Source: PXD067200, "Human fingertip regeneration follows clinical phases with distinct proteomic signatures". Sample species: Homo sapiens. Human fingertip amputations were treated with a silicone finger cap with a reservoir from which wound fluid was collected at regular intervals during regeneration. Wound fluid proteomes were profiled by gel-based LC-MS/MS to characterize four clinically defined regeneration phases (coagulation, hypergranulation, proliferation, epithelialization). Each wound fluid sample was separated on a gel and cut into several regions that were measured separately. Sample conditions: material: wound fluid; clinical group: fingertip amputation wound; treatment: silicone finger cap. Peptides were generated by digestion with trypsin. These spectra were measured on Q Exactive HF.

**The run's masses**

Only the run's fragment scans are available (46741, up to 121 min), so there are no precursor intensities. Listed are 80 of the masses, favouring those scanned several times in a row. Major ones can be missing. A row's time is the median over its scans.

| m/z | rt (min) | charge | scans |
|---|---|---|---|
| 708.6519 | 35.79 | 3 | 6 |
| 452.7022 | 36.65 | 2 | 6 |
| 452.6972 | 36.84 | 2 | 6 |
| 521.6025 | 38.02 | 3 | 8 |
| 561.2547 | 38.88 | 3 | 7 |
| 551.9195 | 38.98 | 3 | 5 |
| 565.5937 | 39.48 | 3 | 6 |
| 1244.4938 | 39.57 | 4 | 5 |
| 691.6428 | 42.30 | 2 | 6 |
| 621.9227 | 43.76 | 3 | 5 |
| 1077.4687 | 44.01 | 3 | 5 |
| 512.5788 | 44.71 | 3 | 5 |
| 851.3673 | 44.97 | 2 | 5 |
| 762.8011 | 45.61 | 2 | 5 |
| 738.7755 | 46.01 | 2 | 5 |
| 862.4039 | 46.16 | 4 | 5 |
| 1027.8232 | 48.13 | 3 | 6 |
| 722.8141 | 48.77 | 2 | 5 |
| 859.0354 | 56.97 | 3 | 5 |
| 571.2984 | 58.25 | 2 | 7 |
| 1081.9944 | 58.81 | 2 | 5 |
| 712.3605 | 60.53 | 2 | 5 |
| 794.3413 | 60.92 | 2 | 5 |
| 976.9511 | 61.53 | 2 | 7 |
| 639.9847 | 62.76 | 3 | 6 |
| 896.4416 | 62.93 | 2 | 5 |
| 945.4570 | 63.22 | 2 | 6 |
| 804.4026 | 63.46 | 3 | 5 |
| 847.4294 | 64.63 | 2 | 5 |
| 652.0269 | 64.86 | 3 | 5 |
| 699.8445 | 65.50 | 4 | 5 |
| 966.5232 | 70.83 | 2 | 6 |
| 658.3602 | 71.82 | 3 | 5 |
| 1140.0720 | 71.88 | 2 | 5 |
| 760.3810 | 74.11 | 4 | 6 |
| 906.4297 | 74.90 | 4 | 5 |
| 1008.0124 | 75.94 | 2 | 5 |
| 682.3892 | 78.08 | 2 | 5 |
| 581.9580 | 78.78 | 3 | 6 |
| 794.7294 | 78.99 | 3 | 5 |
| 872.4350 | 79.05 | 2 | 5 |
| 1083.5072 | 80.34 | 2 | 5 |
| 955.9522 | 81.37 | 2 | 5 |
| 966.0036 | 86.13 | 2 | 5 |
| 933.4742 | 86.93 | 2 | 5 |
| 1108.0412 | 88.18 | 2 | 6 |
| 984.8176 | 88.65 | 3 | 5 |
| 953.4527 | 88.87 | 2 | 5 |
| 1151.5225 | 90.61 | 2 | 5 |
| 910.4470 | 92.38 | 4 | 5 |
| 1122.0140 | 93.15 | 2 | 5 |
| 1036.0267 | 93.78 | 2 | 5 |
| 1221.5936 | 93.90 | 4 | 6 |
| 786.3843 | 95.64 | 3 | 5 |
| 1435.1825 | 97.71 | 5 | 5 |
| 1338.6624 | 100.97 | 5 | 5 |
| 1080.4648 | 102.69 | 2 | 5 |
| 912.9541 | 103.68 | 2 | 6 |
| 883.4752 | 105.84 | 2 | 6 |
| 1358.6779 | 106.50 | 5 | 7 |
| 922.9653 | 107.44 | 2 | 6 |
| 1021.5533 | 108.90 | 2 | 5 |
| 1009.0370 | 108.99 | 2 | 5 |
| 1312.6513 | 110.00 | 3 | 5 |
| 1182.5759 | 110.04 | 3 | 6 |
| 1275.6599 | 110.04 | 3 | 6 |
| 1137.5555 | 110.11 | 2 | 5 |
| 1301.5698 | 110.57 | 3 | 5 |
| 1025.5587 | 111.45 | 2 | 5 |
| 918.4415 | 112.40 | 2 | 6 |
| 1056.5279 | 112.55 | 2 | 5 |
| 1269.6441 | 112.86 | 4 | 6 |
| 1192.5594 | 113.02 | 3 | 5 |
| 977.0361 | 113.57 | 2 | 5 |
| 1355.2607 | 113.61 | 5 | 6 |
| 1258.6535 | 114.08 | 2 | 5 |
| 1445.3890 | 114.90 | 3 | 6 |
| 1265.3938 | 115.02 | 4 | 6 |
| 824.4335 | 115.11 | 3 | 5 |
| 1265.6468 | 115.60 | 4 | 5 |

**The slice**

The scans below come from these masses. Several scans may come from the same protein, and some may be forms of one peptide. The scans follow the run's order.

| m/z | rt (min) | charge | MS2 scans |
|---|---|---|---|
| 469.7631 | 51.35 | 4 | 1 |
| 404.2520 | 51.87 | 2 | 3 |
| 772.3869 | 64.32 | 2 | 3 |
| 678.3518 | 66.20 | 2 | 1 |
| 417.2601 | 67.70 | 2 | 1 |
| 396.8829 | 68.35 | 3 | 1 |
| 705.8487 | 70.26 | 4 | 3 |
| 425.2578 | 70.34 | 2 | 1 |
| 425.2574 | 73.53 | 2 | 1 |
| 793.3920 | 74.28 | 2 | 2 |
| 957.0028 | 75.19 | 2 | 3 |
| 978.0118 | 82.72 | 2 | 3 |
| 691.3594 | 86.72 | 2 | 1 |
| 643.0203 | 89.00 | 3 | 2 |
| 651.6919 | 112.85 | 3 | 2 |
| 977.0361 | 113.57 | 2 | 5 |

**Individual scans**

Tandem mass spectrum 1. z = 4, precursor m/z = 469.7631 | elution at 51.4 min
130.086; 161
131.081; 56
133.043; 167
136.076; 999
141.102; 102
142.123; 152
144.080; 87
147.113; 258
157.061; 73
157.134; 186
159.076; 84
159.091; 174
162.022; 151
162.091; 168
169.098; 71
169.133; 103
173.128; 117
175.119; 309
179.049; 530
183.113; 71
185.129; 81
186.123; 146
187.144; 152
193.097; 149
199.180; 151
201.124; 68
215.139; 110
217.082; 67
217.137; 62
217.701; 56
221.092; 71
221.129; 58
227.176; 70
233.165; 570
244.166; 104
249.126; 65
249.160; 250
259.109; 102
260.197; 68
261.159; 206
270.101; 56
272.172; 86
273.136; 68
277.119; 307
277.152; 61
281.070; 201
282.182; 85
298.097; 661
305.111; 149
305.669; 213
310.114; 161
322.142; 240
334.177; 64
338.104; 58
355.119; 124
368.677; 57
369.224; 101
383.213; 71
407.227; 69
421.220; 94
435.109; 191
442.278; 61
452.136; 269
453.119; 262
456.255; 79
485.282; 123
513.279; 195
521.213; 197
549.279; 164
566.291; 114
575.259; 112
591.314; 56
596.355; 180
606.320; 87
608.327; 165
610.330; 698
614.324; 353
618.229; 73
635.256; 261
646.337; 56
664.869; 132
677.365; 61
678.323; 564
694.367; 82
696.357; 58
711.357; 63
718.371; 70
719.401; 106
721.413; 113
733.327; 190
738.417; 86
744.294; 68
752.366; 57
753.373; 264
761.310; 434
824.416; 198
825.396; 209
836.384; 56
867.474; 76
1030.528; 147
Possible sequences:
#1 ITGYIIK(+57.02)YEKPGSPPR, 0.90
Protein: Fibronectin (FN1, P02751)
Fragment ions:
175.119	y1
272.172	y2
369.224	y3
456.255	y4
513.279	y5
610.330	y6
305.669	y6++
738.417	y7
867.474	y8
1030.528	y9
608.327	y10++
664.869	y11++
721.413	y12++
215.139	b2
187.144	a2
244.166	a3
322.142	int TGY
334.177	int GYI
591.314	int IK(+57.02)YE
606.320	int K(+57.02)YEK
136.076	imm Y

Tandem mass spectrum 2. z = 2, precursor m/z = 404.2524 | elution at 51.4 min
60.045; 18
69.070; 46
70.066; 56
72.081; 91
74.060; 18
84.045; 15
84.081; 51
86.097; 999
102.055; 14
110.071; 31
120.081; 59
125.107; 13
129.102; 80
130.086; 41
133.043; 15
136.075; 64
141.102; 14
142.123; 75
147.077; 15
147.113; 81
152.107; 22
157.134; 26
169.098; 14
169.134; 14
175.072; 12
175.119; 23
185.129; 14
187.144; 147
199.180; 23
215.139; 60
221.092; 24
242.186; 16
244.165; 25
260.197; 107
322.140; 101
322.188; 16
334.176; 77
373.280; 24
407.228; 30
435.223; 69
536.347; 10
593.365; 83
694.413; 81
Possible sequences:
#1 ITGYIIK, 0.99
Protein: Fibronectin (FN1, P02751)
Fragment ions:
147.113	y1
260.197	y2
373.280	y3
536.347	y4
593.365	y5
694.413	y6
215.139	b2
435.223	b4
129.102	y1-H2O
130.086	y1-NH3
242.186	y2-H2O
187.144	a2
244.165	a3
407.228	a4
221.092	int GY
322.140	int TGY
334.176	int GYI
74.060	imm T
84.081	imm K-NH3
86.097	imm L/I
136.075	imm Y

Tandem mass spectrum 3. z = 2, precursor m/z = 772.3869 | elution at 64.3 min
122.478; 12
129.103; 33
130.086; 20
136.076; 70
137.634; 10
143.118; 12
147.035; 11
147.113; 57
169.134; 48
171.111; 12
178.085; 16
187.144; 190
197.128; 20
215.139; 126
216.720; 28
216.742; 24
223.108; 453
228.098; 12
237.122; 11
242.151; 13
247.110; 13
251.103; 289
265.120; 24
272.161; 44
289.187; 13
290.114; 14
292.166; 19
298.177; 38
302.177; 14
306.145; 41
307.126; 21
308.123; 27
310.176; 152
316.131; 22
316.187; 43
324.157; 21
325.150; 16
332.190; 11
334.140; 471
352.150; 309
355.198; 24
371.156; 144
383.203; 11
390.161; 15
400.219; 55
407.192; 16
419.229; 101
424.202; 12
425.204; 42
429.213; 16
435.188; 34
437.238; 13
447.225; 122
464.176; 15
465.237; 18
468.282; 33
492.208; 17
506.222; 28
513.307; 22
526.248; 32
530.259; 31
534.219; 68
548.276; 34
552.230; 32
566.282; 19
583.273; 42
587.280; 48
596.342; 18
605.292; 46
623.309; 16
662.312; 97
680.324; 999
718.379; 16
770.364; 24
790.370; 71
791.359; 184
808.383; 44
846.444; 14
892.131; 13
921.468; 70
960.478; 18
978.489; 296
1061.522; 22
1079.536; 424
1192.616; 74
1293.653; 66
Possible sequences:
#1 SYTITGLQPGTDYK, 0.99
Protein: Fibronectin (FN1, P02751)
Fragment ions:
147.113	y1
310.176	y2
425.204	y3
526.248	y4
583.273	y5
680.324	y6
808.383	y7
921.468	y8
978.489	y9
1079.536	y10
1192.616	y11
251.103	b2
352.150	b3
465.237	b4
566.282	b5
623.309	b6
129.103	y1-H2O
130.086	y1-NH3
292.166	y2-H2O
407.192	y3-H2O
662.312	y6-H2O
790.370	y7-H2O
791.359	y7-NH3
960.478	y9-H2O
1061.522	y10-H2O
334.140	b3-H2O
447.225	b4-H2O
548.276	b5-H2O
605.292	b6-H2O
718.379	b7-H2O
223.108	a2
324.157	a3
437.238	a4
143.118	int GL-CO
171.111	int GL
187.144	int TI-CO
197.128	int TI-H2O
215.139	int TI
237.122	int YT-CO
242.151	int LQ
247.110	int YT-H2O
265.120	int YT
272.161	int ITG
298.177	int TIT-H2O
316.187	int TIT
371.156	int PGTD
400.219	int TGLQ
534.219	int PGTDY
136.076	imm Y

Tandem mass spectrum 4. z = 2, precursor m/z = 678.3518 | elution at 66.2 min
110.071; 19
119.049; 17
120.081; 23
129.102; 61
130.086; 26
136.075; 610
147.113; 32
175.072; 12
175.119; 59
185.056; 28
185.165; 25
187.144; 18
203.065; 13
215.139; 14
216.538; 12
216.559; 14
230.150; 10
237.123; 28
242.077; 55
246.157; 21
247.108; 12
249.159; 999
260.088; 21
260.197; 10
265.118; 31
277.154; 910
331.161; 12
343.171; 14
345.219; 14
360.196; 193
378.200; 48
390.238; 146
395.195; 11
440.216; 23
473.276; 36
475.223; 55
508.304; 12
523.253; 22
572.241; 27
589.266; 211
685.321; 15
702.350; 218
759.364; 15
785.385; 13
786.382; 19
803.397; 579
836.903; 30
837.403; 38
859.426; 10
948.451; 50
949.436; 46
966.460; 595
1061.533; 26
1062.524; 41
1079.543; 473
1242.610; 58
Possible sequences:
#1 IYLYTLNDNAR, 0.99
Protein: Fibronectin (FN1, P02751)
Fragment ions:
175.119	y1
246.157	y2
360.196	y3
475.223	y4
589.266	y5
702.350	y6
803.397	y7
966.460	y8
1079.543	y9
1242.610	y10
277.154	b2
390.238	b3
343.171	y3-NH3
572.241	y5-NH3
685.321	y6-NH3
785.385	y7-H2O
948.451	y8-H2O
949.436	y8-NH3
1061.533	y9-H2O
1062.524	y9-NH3
249.159	a2
187.144	int TL-CO
215.139	int TL
237.123	int YT-CO
247.108	int YT-H2O
265.118	int YT
378.200	int LYT
440.216	int YLY
136.075	imm Y

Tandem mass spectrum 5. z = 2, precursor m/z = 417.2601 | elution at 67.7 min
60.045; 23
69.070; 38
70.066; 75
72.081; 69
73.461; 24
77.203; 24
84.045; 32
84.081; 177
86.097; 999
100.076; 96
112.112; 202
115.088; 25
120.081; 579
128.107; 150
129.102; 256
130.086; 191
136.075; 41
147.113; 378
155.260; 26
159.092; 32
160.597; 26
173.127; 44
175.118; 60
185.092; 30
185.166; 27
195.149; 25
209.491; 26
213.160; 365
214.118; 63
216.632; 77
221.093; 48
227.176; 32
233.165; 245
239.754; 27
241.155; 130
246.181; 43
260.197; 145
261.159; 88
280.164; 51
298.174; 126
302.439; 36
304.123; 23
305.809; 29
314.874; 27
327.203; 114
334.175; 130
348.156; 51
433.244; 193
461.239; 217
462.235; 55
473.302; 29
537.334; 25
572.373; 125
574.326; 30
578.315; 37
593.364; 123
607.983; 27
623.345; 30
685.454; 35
Against scan 2, this peptide measures about 26.02 Da heavier. Recurring here: that scan's y1, y2 and y5. Moved by the same mass: scan 2's b2 to 241.155, b4 to 461.239.
Possible sequences:
#1 (+26.02)-ITGYIIK, 0.90
Protein: Fibronectin (FN1, P02751)
Fragment ions:
147.113	y1
260.197	y2
593.364	y5
241.155	b2
298.174	b3
461.239	b4
574.326	b5
129.102	y1-H2O
130.086	y1-NH3
280.164	b3-H2O
112.112	a1
213.160	a2
433.244	a4
221.093	int GY
227.176	int II
334.175	int GYI
84.081	imm K-NH3
86.097	imm L/I
136.075	imm Y

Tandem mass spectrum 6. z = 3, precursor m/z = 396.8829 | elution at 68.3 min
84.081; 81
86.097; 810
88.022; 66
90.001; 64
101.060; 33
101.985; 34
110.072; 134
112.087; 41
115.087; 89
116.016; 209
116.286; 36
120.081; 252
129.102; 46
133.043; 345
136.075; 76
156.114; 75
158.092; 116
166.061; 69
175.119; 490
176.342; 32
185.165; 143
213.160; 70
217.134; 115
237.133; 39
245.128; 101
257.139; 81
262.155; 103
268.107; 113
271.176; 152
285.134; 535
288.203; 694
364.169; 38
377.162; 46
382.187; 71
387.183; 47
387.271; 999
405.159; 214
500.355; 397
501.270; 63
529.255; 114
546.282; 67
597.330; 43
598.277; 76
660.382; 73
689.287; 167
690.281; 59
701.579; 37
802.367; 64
Possible sequences:
#1 FHPFC(+57.02)LVLR, 0.99
Protein: Gasdermin-A (GSDMA, Q96QA5)
Fragment ions:
175.119	y1
288.203	y2
387.271	y3
500.355	y4
660.382	y5
285.134	b2
382.187	b3
529.255	b4
689.287	b5
802.367	b6
158.092	y1-NH3
271.176	y2-NH3
257.139	a2
185.165	int LV-CO
213.160	int LV
217.134	int PF-CO
245.128	int PF
405.159	int PFC(+57.02)
86.097	imm L/I
110.072	imm H
112.087	imm R-NH3
120.081	imm F
133.043	imm C(cam)

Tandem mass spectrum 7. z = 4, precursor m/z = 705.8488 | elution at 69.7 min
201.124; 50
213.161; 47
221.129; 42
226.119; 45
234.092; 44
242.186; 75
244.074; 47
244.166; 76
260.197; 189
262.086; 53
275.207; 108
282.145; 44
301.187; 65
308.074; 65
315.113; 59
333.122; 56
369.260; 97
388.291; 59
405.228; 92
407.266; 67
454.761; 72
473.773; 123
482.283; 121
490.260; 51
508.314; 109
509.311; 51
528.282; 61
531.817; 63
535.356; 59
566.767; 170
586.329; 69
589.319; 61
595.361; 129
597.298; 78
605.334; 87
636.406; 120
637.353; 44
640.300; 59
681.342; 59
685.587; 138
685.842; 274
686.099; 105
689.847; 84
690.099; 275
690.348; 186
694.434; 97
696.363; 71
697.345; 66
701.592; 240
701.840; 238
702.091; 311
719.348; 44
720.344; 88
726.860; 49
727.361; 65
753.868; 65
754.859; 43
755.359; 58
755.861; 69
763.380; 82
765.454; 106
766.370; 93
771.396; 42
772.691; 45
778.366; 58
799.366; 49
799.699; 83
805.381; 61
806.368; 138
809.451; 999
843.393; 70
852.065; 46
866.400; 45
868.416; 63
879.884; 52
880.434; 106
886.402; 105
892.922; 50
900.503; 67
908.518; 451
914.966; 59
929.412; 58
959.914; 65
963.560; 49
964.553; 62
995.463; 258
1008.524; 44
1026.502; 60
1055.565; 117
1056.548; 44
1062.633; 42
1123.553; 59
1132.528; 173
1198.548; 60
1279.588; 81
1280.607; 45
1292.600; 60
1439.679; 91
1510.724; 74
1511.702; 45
Possible sequences: none found

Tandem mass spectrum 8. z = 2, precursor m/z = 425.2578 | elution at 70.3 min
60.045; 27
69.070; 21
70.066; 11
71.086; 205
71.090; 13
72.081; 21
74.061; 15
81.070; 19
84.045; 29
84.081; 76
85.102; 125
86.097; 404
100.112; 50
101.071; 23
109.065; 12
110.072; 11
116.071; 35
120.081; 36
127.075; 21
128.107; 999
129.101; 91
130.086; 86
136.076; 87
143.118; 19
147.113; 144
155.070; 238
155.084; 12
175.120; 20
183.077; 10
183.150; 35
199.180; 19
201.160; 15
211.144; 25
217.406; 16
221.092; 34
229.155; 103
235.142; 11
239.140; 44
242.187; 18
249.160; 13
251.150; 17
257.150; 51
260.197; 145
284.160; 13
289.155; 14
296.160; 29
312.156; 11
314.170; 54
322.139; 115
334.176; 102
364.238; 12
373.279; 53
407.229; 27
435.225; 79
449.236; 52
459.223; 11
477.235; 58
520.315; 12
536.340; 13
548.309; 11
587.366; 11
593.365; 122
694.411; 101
Relative to scan 2, the neutral mass is about 42.01 Da heavier. Shared peaks include scan 2's y1, y2, y3, y4, y5 and y6. Moved by the same mass: that scan's b2 to 257.150, b4 to 477.235.
Possible sequences:
#1 (+42.01)-ITGYIIK, 0.90
Protein: Fibronectin (FN1, P02751)
Fragment ions:
147.113	y1
260.197	y2
373.279	y3
536.340	y4
593.365	y5
694.411	y6
257.150	b2
314.170	b3
477.235	b4
129.101	y1-H2O
130.086	y1-NH3
242.187	y2-H2O
239.140	b2-H2O
296.160	b3-H2O
459.223	b4-H2O
128.107	a1
229.155	a2
449.236	a4
221.092	int GY
322.139	int TGY
334.176	int GYI
435.225	int TGYI
74.061	imm T
84.081	imm K-NH3
86.097	imm L/I
136.076	imm Y

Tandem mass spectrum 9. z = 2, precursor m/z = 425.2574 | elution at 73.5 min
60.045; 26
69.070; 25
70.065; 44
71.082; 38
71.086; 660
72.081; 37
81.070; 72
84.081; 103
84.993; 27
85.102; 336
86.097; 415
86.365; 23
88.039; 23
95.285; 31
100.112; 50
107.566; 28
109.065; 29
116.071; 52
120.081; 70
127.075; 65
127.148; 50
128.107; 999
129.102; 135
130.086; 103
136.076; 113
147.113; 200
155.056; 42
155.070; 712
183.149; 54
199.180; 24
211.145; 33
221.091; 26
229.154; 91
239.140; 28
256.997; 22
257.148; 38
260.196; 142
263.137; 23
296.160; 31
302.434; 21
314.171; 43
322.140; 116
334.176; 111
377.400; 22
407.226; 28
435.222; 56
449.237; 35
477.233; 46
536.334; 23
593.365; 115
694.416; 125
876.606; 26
Same precursor as scan 8, but 3 min later. The peaks in common include scan 8's b2, b3, b4, y1, y2, y5 and y6.
Possible sequences:
#1 (+42.01)-ITGYIIK, 0.90
Protein: Fibronectin (FN1, P02751)
Fragment ions:
147.113	y1
260.196	y2
593.365	y5
694.416	y6
257.148	b2
314.171	b3
477.233	b4
129.102	y1-H2O
130.086	y1-NH3
239.140	b2-H2O
296.160	b3-H2O
128.107	a1
229.154	a2
449.237	a4
221.091	int GY
322.140	int TGY
334.176	int GYI
435.222	int TGYI
84.081	imm K-NH3
86.097	imm L/I
136.076	imm Y

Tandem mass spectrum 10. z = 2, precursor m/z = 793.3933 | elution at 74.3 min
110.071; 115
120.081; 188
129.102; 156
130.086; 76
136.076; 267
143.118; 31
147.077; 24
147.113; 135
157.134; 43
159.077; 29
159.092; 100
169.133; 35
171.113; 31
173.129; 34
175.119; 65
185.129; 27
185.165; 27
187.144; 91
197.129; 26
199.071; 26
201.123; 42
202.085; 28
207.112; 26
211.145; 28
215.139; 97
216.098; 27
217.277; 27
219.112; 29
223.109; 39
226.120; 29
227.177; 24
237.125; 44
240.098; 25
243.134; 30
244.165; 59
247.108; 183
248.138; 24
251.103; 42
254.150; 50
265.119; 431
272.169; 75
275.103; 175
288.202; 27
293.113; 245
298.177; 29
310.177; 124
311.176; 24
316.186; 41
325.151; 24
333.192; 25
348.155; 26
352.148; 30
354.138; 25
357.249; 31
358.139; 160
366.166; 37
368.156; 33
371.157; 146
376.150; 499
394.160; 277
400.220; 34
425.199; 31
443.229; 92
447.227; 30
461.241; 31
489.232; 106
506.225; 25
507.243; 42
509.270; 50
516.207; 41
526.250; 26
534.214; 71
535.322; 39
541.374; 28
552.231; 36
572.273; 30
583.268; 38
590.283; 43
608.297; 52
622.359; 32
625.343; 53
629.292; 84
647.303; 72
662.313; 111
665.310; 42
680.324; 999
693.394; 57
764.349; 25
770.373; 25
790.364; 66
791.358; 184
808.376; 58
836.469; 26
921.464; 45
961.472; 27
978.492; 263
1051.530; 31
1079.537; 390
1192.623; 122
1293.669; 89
Compared with scan 3, the neutral mass is about 42.01 Da heavier. Shared peaks include that scan's y4, y5, y6, y7, y8, y9, y10 and y11. Moved by the same mass: that scan's b2 to 293.113, b3 to 394.160, b4 to 507.243, b5 to 608.297, b6 to 665.310.
Possible sequences:
#1 (+42.01)-SYTITGLQPGTDYK, 0.90
Protein: Fibronectin (FN1, P02751)
Fragment ions:
147.113	y1
310.177	y2
425.199	y3
526.250	y4
583.268	y5
680.324	y6
808.376	y7
921.464	y8
461.241	y8++
978.492	y9
1079.537	y10
1192.623	y11
1293.669	y12
293.113	b2
394.160	b3
507.243	b4
608.297	b5
665.310	b6
129.102	y1-H2O
130.086	y1-NH3
662.313	y6-H2O
790.364	y7-H2O
791.358	y7-NH3
961.472	y9-NH3
275.103	b2-H2O
376.150	b3-H2O
489.232	b4-H2O
590.283	b5-H2O
647.303	b6-H2O
265.119	a2
366.166	a3
143.118	int GL-CO
159.077	int TG
171.113	int GL
187.144	int TI-CO
197.129	int TI-H2O
215.139	int TI
226.120	int QP
298.177	int TIT-H2O
316.186	int TIT
371.157	int PGTD
400.220	int TGLQ
136.076	imm Y

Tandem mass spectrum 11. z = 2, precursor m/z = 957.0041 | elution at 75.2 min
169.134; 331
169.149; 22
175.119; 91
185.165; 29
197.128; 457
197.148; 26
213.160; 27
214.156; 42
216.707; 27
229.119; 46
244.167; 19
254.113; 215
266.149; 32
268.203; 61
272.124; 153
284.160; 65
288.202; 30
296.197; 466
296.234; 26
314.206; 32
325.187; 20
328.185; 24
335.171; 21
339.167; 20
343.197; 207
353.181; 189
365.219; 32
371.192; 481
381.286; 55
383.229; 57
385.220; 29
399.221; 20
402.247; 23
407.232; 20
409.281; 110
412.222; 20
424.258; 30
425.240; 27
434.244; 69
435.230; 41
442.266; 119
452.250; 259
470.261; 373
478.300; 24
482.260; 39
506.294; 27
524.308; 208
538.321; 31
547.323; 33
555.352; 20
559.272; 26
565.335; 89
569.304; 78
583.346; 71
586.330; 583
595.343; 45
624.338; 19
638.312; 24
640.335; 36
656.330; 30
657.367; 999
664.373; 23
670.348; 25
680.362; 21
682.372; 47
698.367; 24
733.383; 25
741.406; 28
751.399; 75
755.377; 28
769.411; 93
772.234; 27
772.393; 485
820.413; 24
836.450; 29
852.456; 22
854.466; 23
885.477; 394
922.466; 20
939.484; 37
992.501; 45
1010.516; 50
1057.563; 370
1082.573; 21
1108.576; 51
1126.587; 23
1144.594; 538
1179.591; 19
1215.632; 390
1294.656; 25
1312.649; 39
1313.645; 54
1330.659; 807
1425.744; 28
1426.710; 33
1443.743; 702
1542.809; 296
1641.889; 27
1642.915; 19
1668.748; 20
Possible sequences:
#1 SSPVVIDASTAIDAPSNLR, 0.99
Protein: Fibronectin (FN1, P02751)
Fragment ions:
175.119	y1
288.202	y2
402.247	y3
586.330	y5
657.367	y6
772.393	y7
885.477	y8
1057.563	y10
1144.594	y11
1215.632	y12
1330.659	y13
1443.743	y14
1542.809	y15
1641.889	y16
272.124	b3
371.192	b4
470.261	b5
583.346	b6
698.367	b7
769.411	b8
385.220	y3-NH3
569.304	y5-NH3
640.335	y6-NH3
1126.587	y11-H2O
1312.649	y13-H2O
1425.744	y14-H2O
1426.710	y14-NH3
254.113	b3-H2O
353.181	b4-H2O
452.250	b5-H2O
565.335	b6-H2O
680.362	b7-H2O
751.399	b8-H2O
939.484	b10-H2O
1010.516	b11-H2O
343.197	a4
442.266	a5
555.352	a6
169.134	int PV-CO
185.165	int VI-CO
197.128	int PV
213.160	int VI
229.119	int ID
266.149	int SPV-H2O
284.160	int SPV
296.197	int PVV
328.185	int VID
383.229	int SPVV
399.221	int VIDA
409.281	int PVVI
412.222	int PSNL
524.308	int PVVID
595.343	int PVVIDA
1313.645	y13-H2O 13C

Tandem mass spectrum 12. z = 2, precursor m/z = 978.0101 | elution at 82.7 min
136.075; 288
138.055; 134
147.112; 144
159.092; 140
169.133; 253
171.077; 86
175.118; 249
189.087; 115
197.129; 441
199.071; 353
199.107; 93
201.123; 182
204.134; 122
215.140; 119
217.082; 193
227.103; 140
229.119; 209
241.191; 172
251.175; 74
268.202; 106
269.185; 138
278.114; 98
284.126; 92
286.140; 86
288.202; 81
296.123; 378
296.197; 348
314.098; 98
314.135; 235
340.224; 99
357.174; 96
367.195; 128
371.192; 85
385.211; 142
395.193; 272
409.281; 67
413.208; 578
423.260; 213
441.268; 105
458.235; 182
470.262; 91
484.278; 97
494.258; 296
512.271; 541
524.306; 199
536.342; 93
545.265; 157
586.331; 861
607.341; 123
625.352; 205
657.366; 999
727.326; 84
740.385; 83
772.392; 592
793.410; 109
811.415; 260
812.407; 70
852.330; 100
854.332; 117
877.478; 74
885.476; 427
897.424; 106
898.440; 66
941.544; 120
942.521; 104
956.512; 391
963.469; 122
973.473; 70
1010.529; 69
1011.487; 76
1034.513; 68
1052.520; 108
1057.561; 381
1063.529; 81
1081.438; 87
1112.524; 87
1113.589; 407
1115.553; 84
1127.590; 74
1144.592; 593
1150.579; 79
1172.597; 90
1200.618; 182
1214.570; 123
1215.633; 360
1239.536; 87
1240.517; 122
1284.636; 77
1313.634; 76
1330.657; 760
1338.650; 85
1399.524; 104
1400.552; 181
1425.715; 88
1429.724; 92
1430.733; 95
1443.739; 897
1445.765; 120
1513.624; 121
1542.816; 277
Compared with scan 11, this peptide measures about 42.01 Da heavier. Recurring here: that scan's y7, y8, y10, y11, y12, y13, y14 and y15. Moved by the same mass: scan 11's b3 to 314.135, b4 to 413.208, b5 to 512.271, b6 to 625.352, b7 to 740.385.
Possible sequences:
#1 (+42.01)-SSPVVIDASTAIDAPSNLR, 0.80
Protein: Fibronectin (FN1, P02751), if the peptide is right
Fragment ions:
175.118	y1
288.202	y2
586.331	y5
657.366	y6
772.392	y7
885.476	y8
956.512	y9
1057.561	y10
1144.592	y11
1215.633	y12
1330.657	y13
1443.739	y14
1542.816	y15
217.082	b2
314.135	b3
413.208	b4
512.271	b5
625.352	b6
740.385	b7
811.415	b8
898.440	b9
1313.634	y13-NH3
1425.715	y14-H2O
199.071	b2-H2O
296.123	b3-H2O
395.193	b4-H2O
494.258	b5-H2O
607.341	b6-H2O
793.410	b8-H2O
1052.520	b11-H2O
189.087	a2
286.140	a3
484.278	a5
169.133	int PV-CO
197.129	int PV
201.123	int ID-CO
229.119	int ID
284.126	int DAP
296.197	int PVV
371.192	int AIDA
409.281	int PVVI
524.306	int PVVID

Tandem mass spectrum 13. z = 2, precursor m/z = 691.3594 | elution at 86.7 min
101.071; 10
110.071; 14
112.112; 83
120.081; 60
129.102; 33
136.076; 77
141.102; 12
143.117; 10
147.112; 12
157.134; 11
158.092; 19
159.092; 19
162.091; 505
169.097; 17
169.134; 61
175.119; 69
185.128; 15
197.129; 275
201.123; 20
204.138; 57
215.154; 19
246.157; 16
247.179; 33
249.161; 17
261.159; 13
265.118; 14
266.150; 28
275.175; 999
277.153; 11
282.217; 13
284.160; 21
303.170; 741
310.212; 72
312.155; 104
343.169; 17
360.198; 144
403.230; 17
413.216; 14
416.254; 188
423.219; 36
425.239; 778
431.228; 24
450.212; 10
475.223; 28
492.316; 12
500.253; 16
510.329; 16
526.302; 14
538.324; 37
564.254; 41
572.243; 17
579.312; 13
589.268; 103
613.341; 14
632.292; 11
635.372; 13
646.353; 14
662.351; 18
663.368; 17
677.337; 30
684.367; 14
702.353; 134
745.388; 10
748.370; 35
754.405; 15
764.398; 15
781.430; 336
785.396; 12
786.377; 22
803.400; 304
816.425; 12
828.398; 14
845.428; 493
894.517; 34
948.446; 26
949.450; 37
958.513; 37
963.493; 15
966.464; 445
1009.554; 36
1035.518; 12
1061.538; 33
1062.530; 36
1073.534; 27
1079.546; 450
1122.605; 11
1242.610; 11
Against scan 4, this peptide measures about 26.02 Da heavier. The peaks in common include scan 4's y3, y4, y5, y6, y7, y8, y9 and y10. Shifted by that mass: that scan's b2 to 303.170, b3 to 416.254.
Possible sequences:
#1 (+26.02)-IYLYTLNDNAR, 0.85
Protein: Fibronectin (FN1, P02751)
Fragment ions:
175.119	y1
246.157	y2
360.198	y3
475.223	y4
589.268	y5
702.353	y6
803.400	y7
966.464	y8
1079.546	y9
1242.610	y10
303.170	b2
416.254	b3
579.312	b4
158.092	y1-NH3
343.169	y3-NH3
572.243	y5-NH3
785.396	y7-H2O
786.377	y7-NH3
948.446	y8-H2O
1061.538	y9-H2O
1062.530	y9-NH3
662.351	b5-H2O
112.112	a1
275.175	a2
249.161	int YL-CO
265.118	int YT
277.153	int YL
136.076	imm Y

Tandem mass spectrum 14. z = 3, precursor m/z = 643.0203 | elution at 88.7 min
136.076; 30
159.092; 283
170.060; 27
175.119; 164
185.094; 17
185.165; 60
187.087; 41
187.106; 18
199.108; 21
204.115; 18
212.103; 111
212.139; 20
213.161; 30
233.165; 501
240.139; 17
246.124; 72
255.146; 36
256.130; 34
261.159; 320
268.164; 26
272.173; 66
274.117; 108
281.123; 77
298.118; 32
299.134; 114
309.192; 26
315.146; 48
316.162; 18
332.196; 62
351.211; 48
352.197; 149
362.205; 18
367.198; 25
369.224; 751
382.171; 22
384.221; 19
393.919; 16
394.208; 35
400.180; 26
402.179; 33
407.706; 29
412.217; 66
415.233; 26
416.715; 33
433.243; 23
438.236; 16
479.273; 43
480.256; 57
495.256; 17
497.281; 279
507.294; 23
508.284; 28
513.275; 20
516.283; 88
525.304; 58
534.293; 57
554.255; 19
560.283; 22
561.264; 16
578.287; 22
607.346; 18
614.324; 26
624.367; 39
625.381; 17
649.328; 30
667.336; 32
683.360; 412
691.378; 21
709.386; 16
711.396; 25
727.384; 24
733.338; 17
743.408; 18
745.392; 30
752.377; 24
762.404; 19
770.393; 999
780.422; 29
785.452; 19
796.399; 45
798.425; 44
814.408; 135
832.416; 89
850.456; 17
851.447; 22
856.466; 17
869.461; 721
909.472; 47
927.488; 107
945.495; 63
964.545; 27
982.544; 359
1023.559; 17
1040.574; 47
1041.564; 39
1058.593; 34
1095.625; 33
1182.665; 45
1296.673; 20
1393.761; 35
Possible sequences:
#1 FLATTPNSLLVSWQPPR, 0.99
Protein: Fibronectin (FN1, P02751)
Fragment ions:
175.119	y1
272.173	y2
369.224	y3
497.281	y4
683.360	y5
770.393	y6
869.461	y7
982.544	y8
1095.625	y9
1182.665	y10
1393.761	y12
798.425	y14++
261.159	b2
332.196	b3
433.243	b4
534.293	b5
745.392	b7
832.416	b8
945.495	b9
1058.593	b10
255.146	y2-NH3
351.211	y3-H2O
352.197	y3-NH3
479.273	y4-H2O
480.256	y4-NH3
752.377	y6-H2O
851.447	y7-H2O
964.545	y8-H2O
415.233	b4-H2O
516.283	b5-H2O
727.384	b7-H2O
814.408	b8-H2O
927.488	b9-H2O
1040.574	b10-H2O
1041.564	b10-NH3
233.165	a2
185.165	int LV-CO
187.106	int VS
199.108	int TP
212.103	int PN
213.161	int LV
246.124	int SW-CO
274.117	int SW
281.123	int PNS-H2O
299.134	int PNS
315.146	int WQ
400.180	int TPNS
402.179	int SWQ
412.217	int PNSL
525.304	int PNSLL
624.367	int PNSLLV
159.092	imm W

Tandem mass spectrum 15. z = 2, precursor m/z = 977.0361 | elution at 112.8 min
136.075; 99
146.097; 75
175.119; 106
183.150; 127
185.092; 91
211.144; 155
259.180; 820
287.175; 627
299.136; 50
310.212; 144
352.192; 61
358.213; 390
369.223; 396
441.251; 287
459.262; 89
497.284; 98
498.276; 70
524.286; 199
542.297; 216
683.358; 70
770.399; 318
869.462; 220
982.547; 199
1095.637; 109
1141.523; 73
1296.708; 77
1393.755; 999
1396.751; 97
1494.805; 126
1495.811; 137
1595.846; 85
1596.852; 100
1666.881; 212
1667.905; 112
Relative to scan 14, the neutral mass is about 26.02 Da heavier. The peaks in common include that scan's y3, y4, y5, y6, y7, y8, y9 and y12. Moved by the same mass: that scan's b2 to 287.175, b3 to 358.213, b4 to 459.262.
Possible sequences:
#1 (+26.02)-FLATTPNSLLVSWQPPR, 0.85
Protein: Fibronectin (FN1, P02751)
Fragment ions:
175.119	y1
369.223	y3
497.284	y4
683.358	y5
770.399	y6
869.462	y7
982.547	y8
1095.637	y9
1296.708	y11
1393.755	y12
1494.805	y13
1595.846	y14
1666.881	y15
287.175	b2
358.213	b3
459.262	b4
352.192	y3-NH3
441.251	b4-H2O
542.297	b5-H2O
146.097	a1
259.180	a2
299.136	int PNS
1495.811	y13 13C
1596.852	y14 13C

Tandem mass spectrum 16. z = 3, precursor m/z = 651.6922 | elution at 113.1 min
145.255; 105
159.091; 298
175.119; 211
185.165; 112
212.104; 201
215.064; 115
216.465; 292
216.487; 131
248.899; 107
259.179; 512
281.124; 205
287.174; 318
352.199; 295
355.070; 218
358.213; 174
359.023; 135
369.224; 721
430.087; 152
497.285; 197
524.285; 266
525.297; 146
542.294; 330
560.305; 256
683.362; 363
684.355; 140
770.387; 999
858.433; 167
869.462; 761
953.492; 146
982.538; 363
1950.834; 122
The same neutral mass as scan 15, in a different charge state and at about the same time. Recurring here: that scan's b3, y1, y3, y4, y5, y6, y7 and y8.
Possible sequences:
#1 (+26.02)-FLATTPNSLLVSWQPPR, 0.85
Protein: Fibronectin (FN1, P02751)
Fragment ions:
175.119	y1
369.224	y3
497.285	y4
683.362	y5
770.387	y6
869.462	y7
982.538	y8
287.174	b2
358.213	b3
560.305	b5
858.433	b8
352.199	y3-NH3
542.294	b5-H2O
259.179	a2
212.104	int PN
159.091	imm W

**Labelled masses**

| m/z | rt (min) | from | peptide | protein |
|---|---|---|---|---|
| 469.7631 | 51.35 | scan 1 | ITGYIIK(+57.02)YEKPGSPPR | FN1 |
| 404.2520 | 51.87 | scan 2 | ITGYIIK | FN1 |
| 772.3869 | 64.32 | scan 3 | SYTITGLQPGTDYK | FN1 |
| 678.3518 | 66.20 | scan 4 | IYLYTLNDNAR | FN1 |
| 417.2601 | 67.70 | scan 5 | (+26.02)-ITGYIIK | FN1 |
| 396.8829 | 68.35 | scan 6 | FHPFC(+57.02)LVLR | GSDMA |
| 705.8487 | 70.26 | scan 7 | unlabelled | - |
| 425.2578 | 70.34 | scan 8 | (+42.01)-ITGYIIK | FN1 |
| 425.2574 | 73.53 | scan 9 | (+42.01)-ITGYIIK | FN1 |
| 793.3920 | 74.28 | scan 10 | (+42.01)-SYTITGLQPGTDYK | FN1 |
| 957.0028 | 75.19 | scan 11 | SSPVVIDASTAIDAPSNLR | FN1 |
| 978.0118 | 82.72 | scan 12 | (+42.01)-SSPVVIDASTAIDAPSNLR (uncertain) | FN1, if the peptide is right |
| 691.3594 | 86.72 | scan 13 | (+26.02)-IYLYTLNDNAR | FN1 |
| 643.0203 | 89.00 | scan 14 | FLATTPNSLLVSWQPPR | FN1 |
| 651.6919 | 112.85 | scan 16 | (+26.02)-FLATTPNSLLVSWQPPR | FN1 |
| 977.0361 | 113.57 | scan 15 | (+26.02)-FLATTPNSLLVSWQPPR | FN1 |

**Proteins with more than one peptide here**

- Scans 1, 2, 3, 4, 5, 8, 9, 10, 11, 13, 14, 15 and 16: 6 peptides of Fibronectin (FN1, P02751). These scans cover residues 1958-2018 and 2021-2036 of its 2477 residues. Scan 12 may belong here too.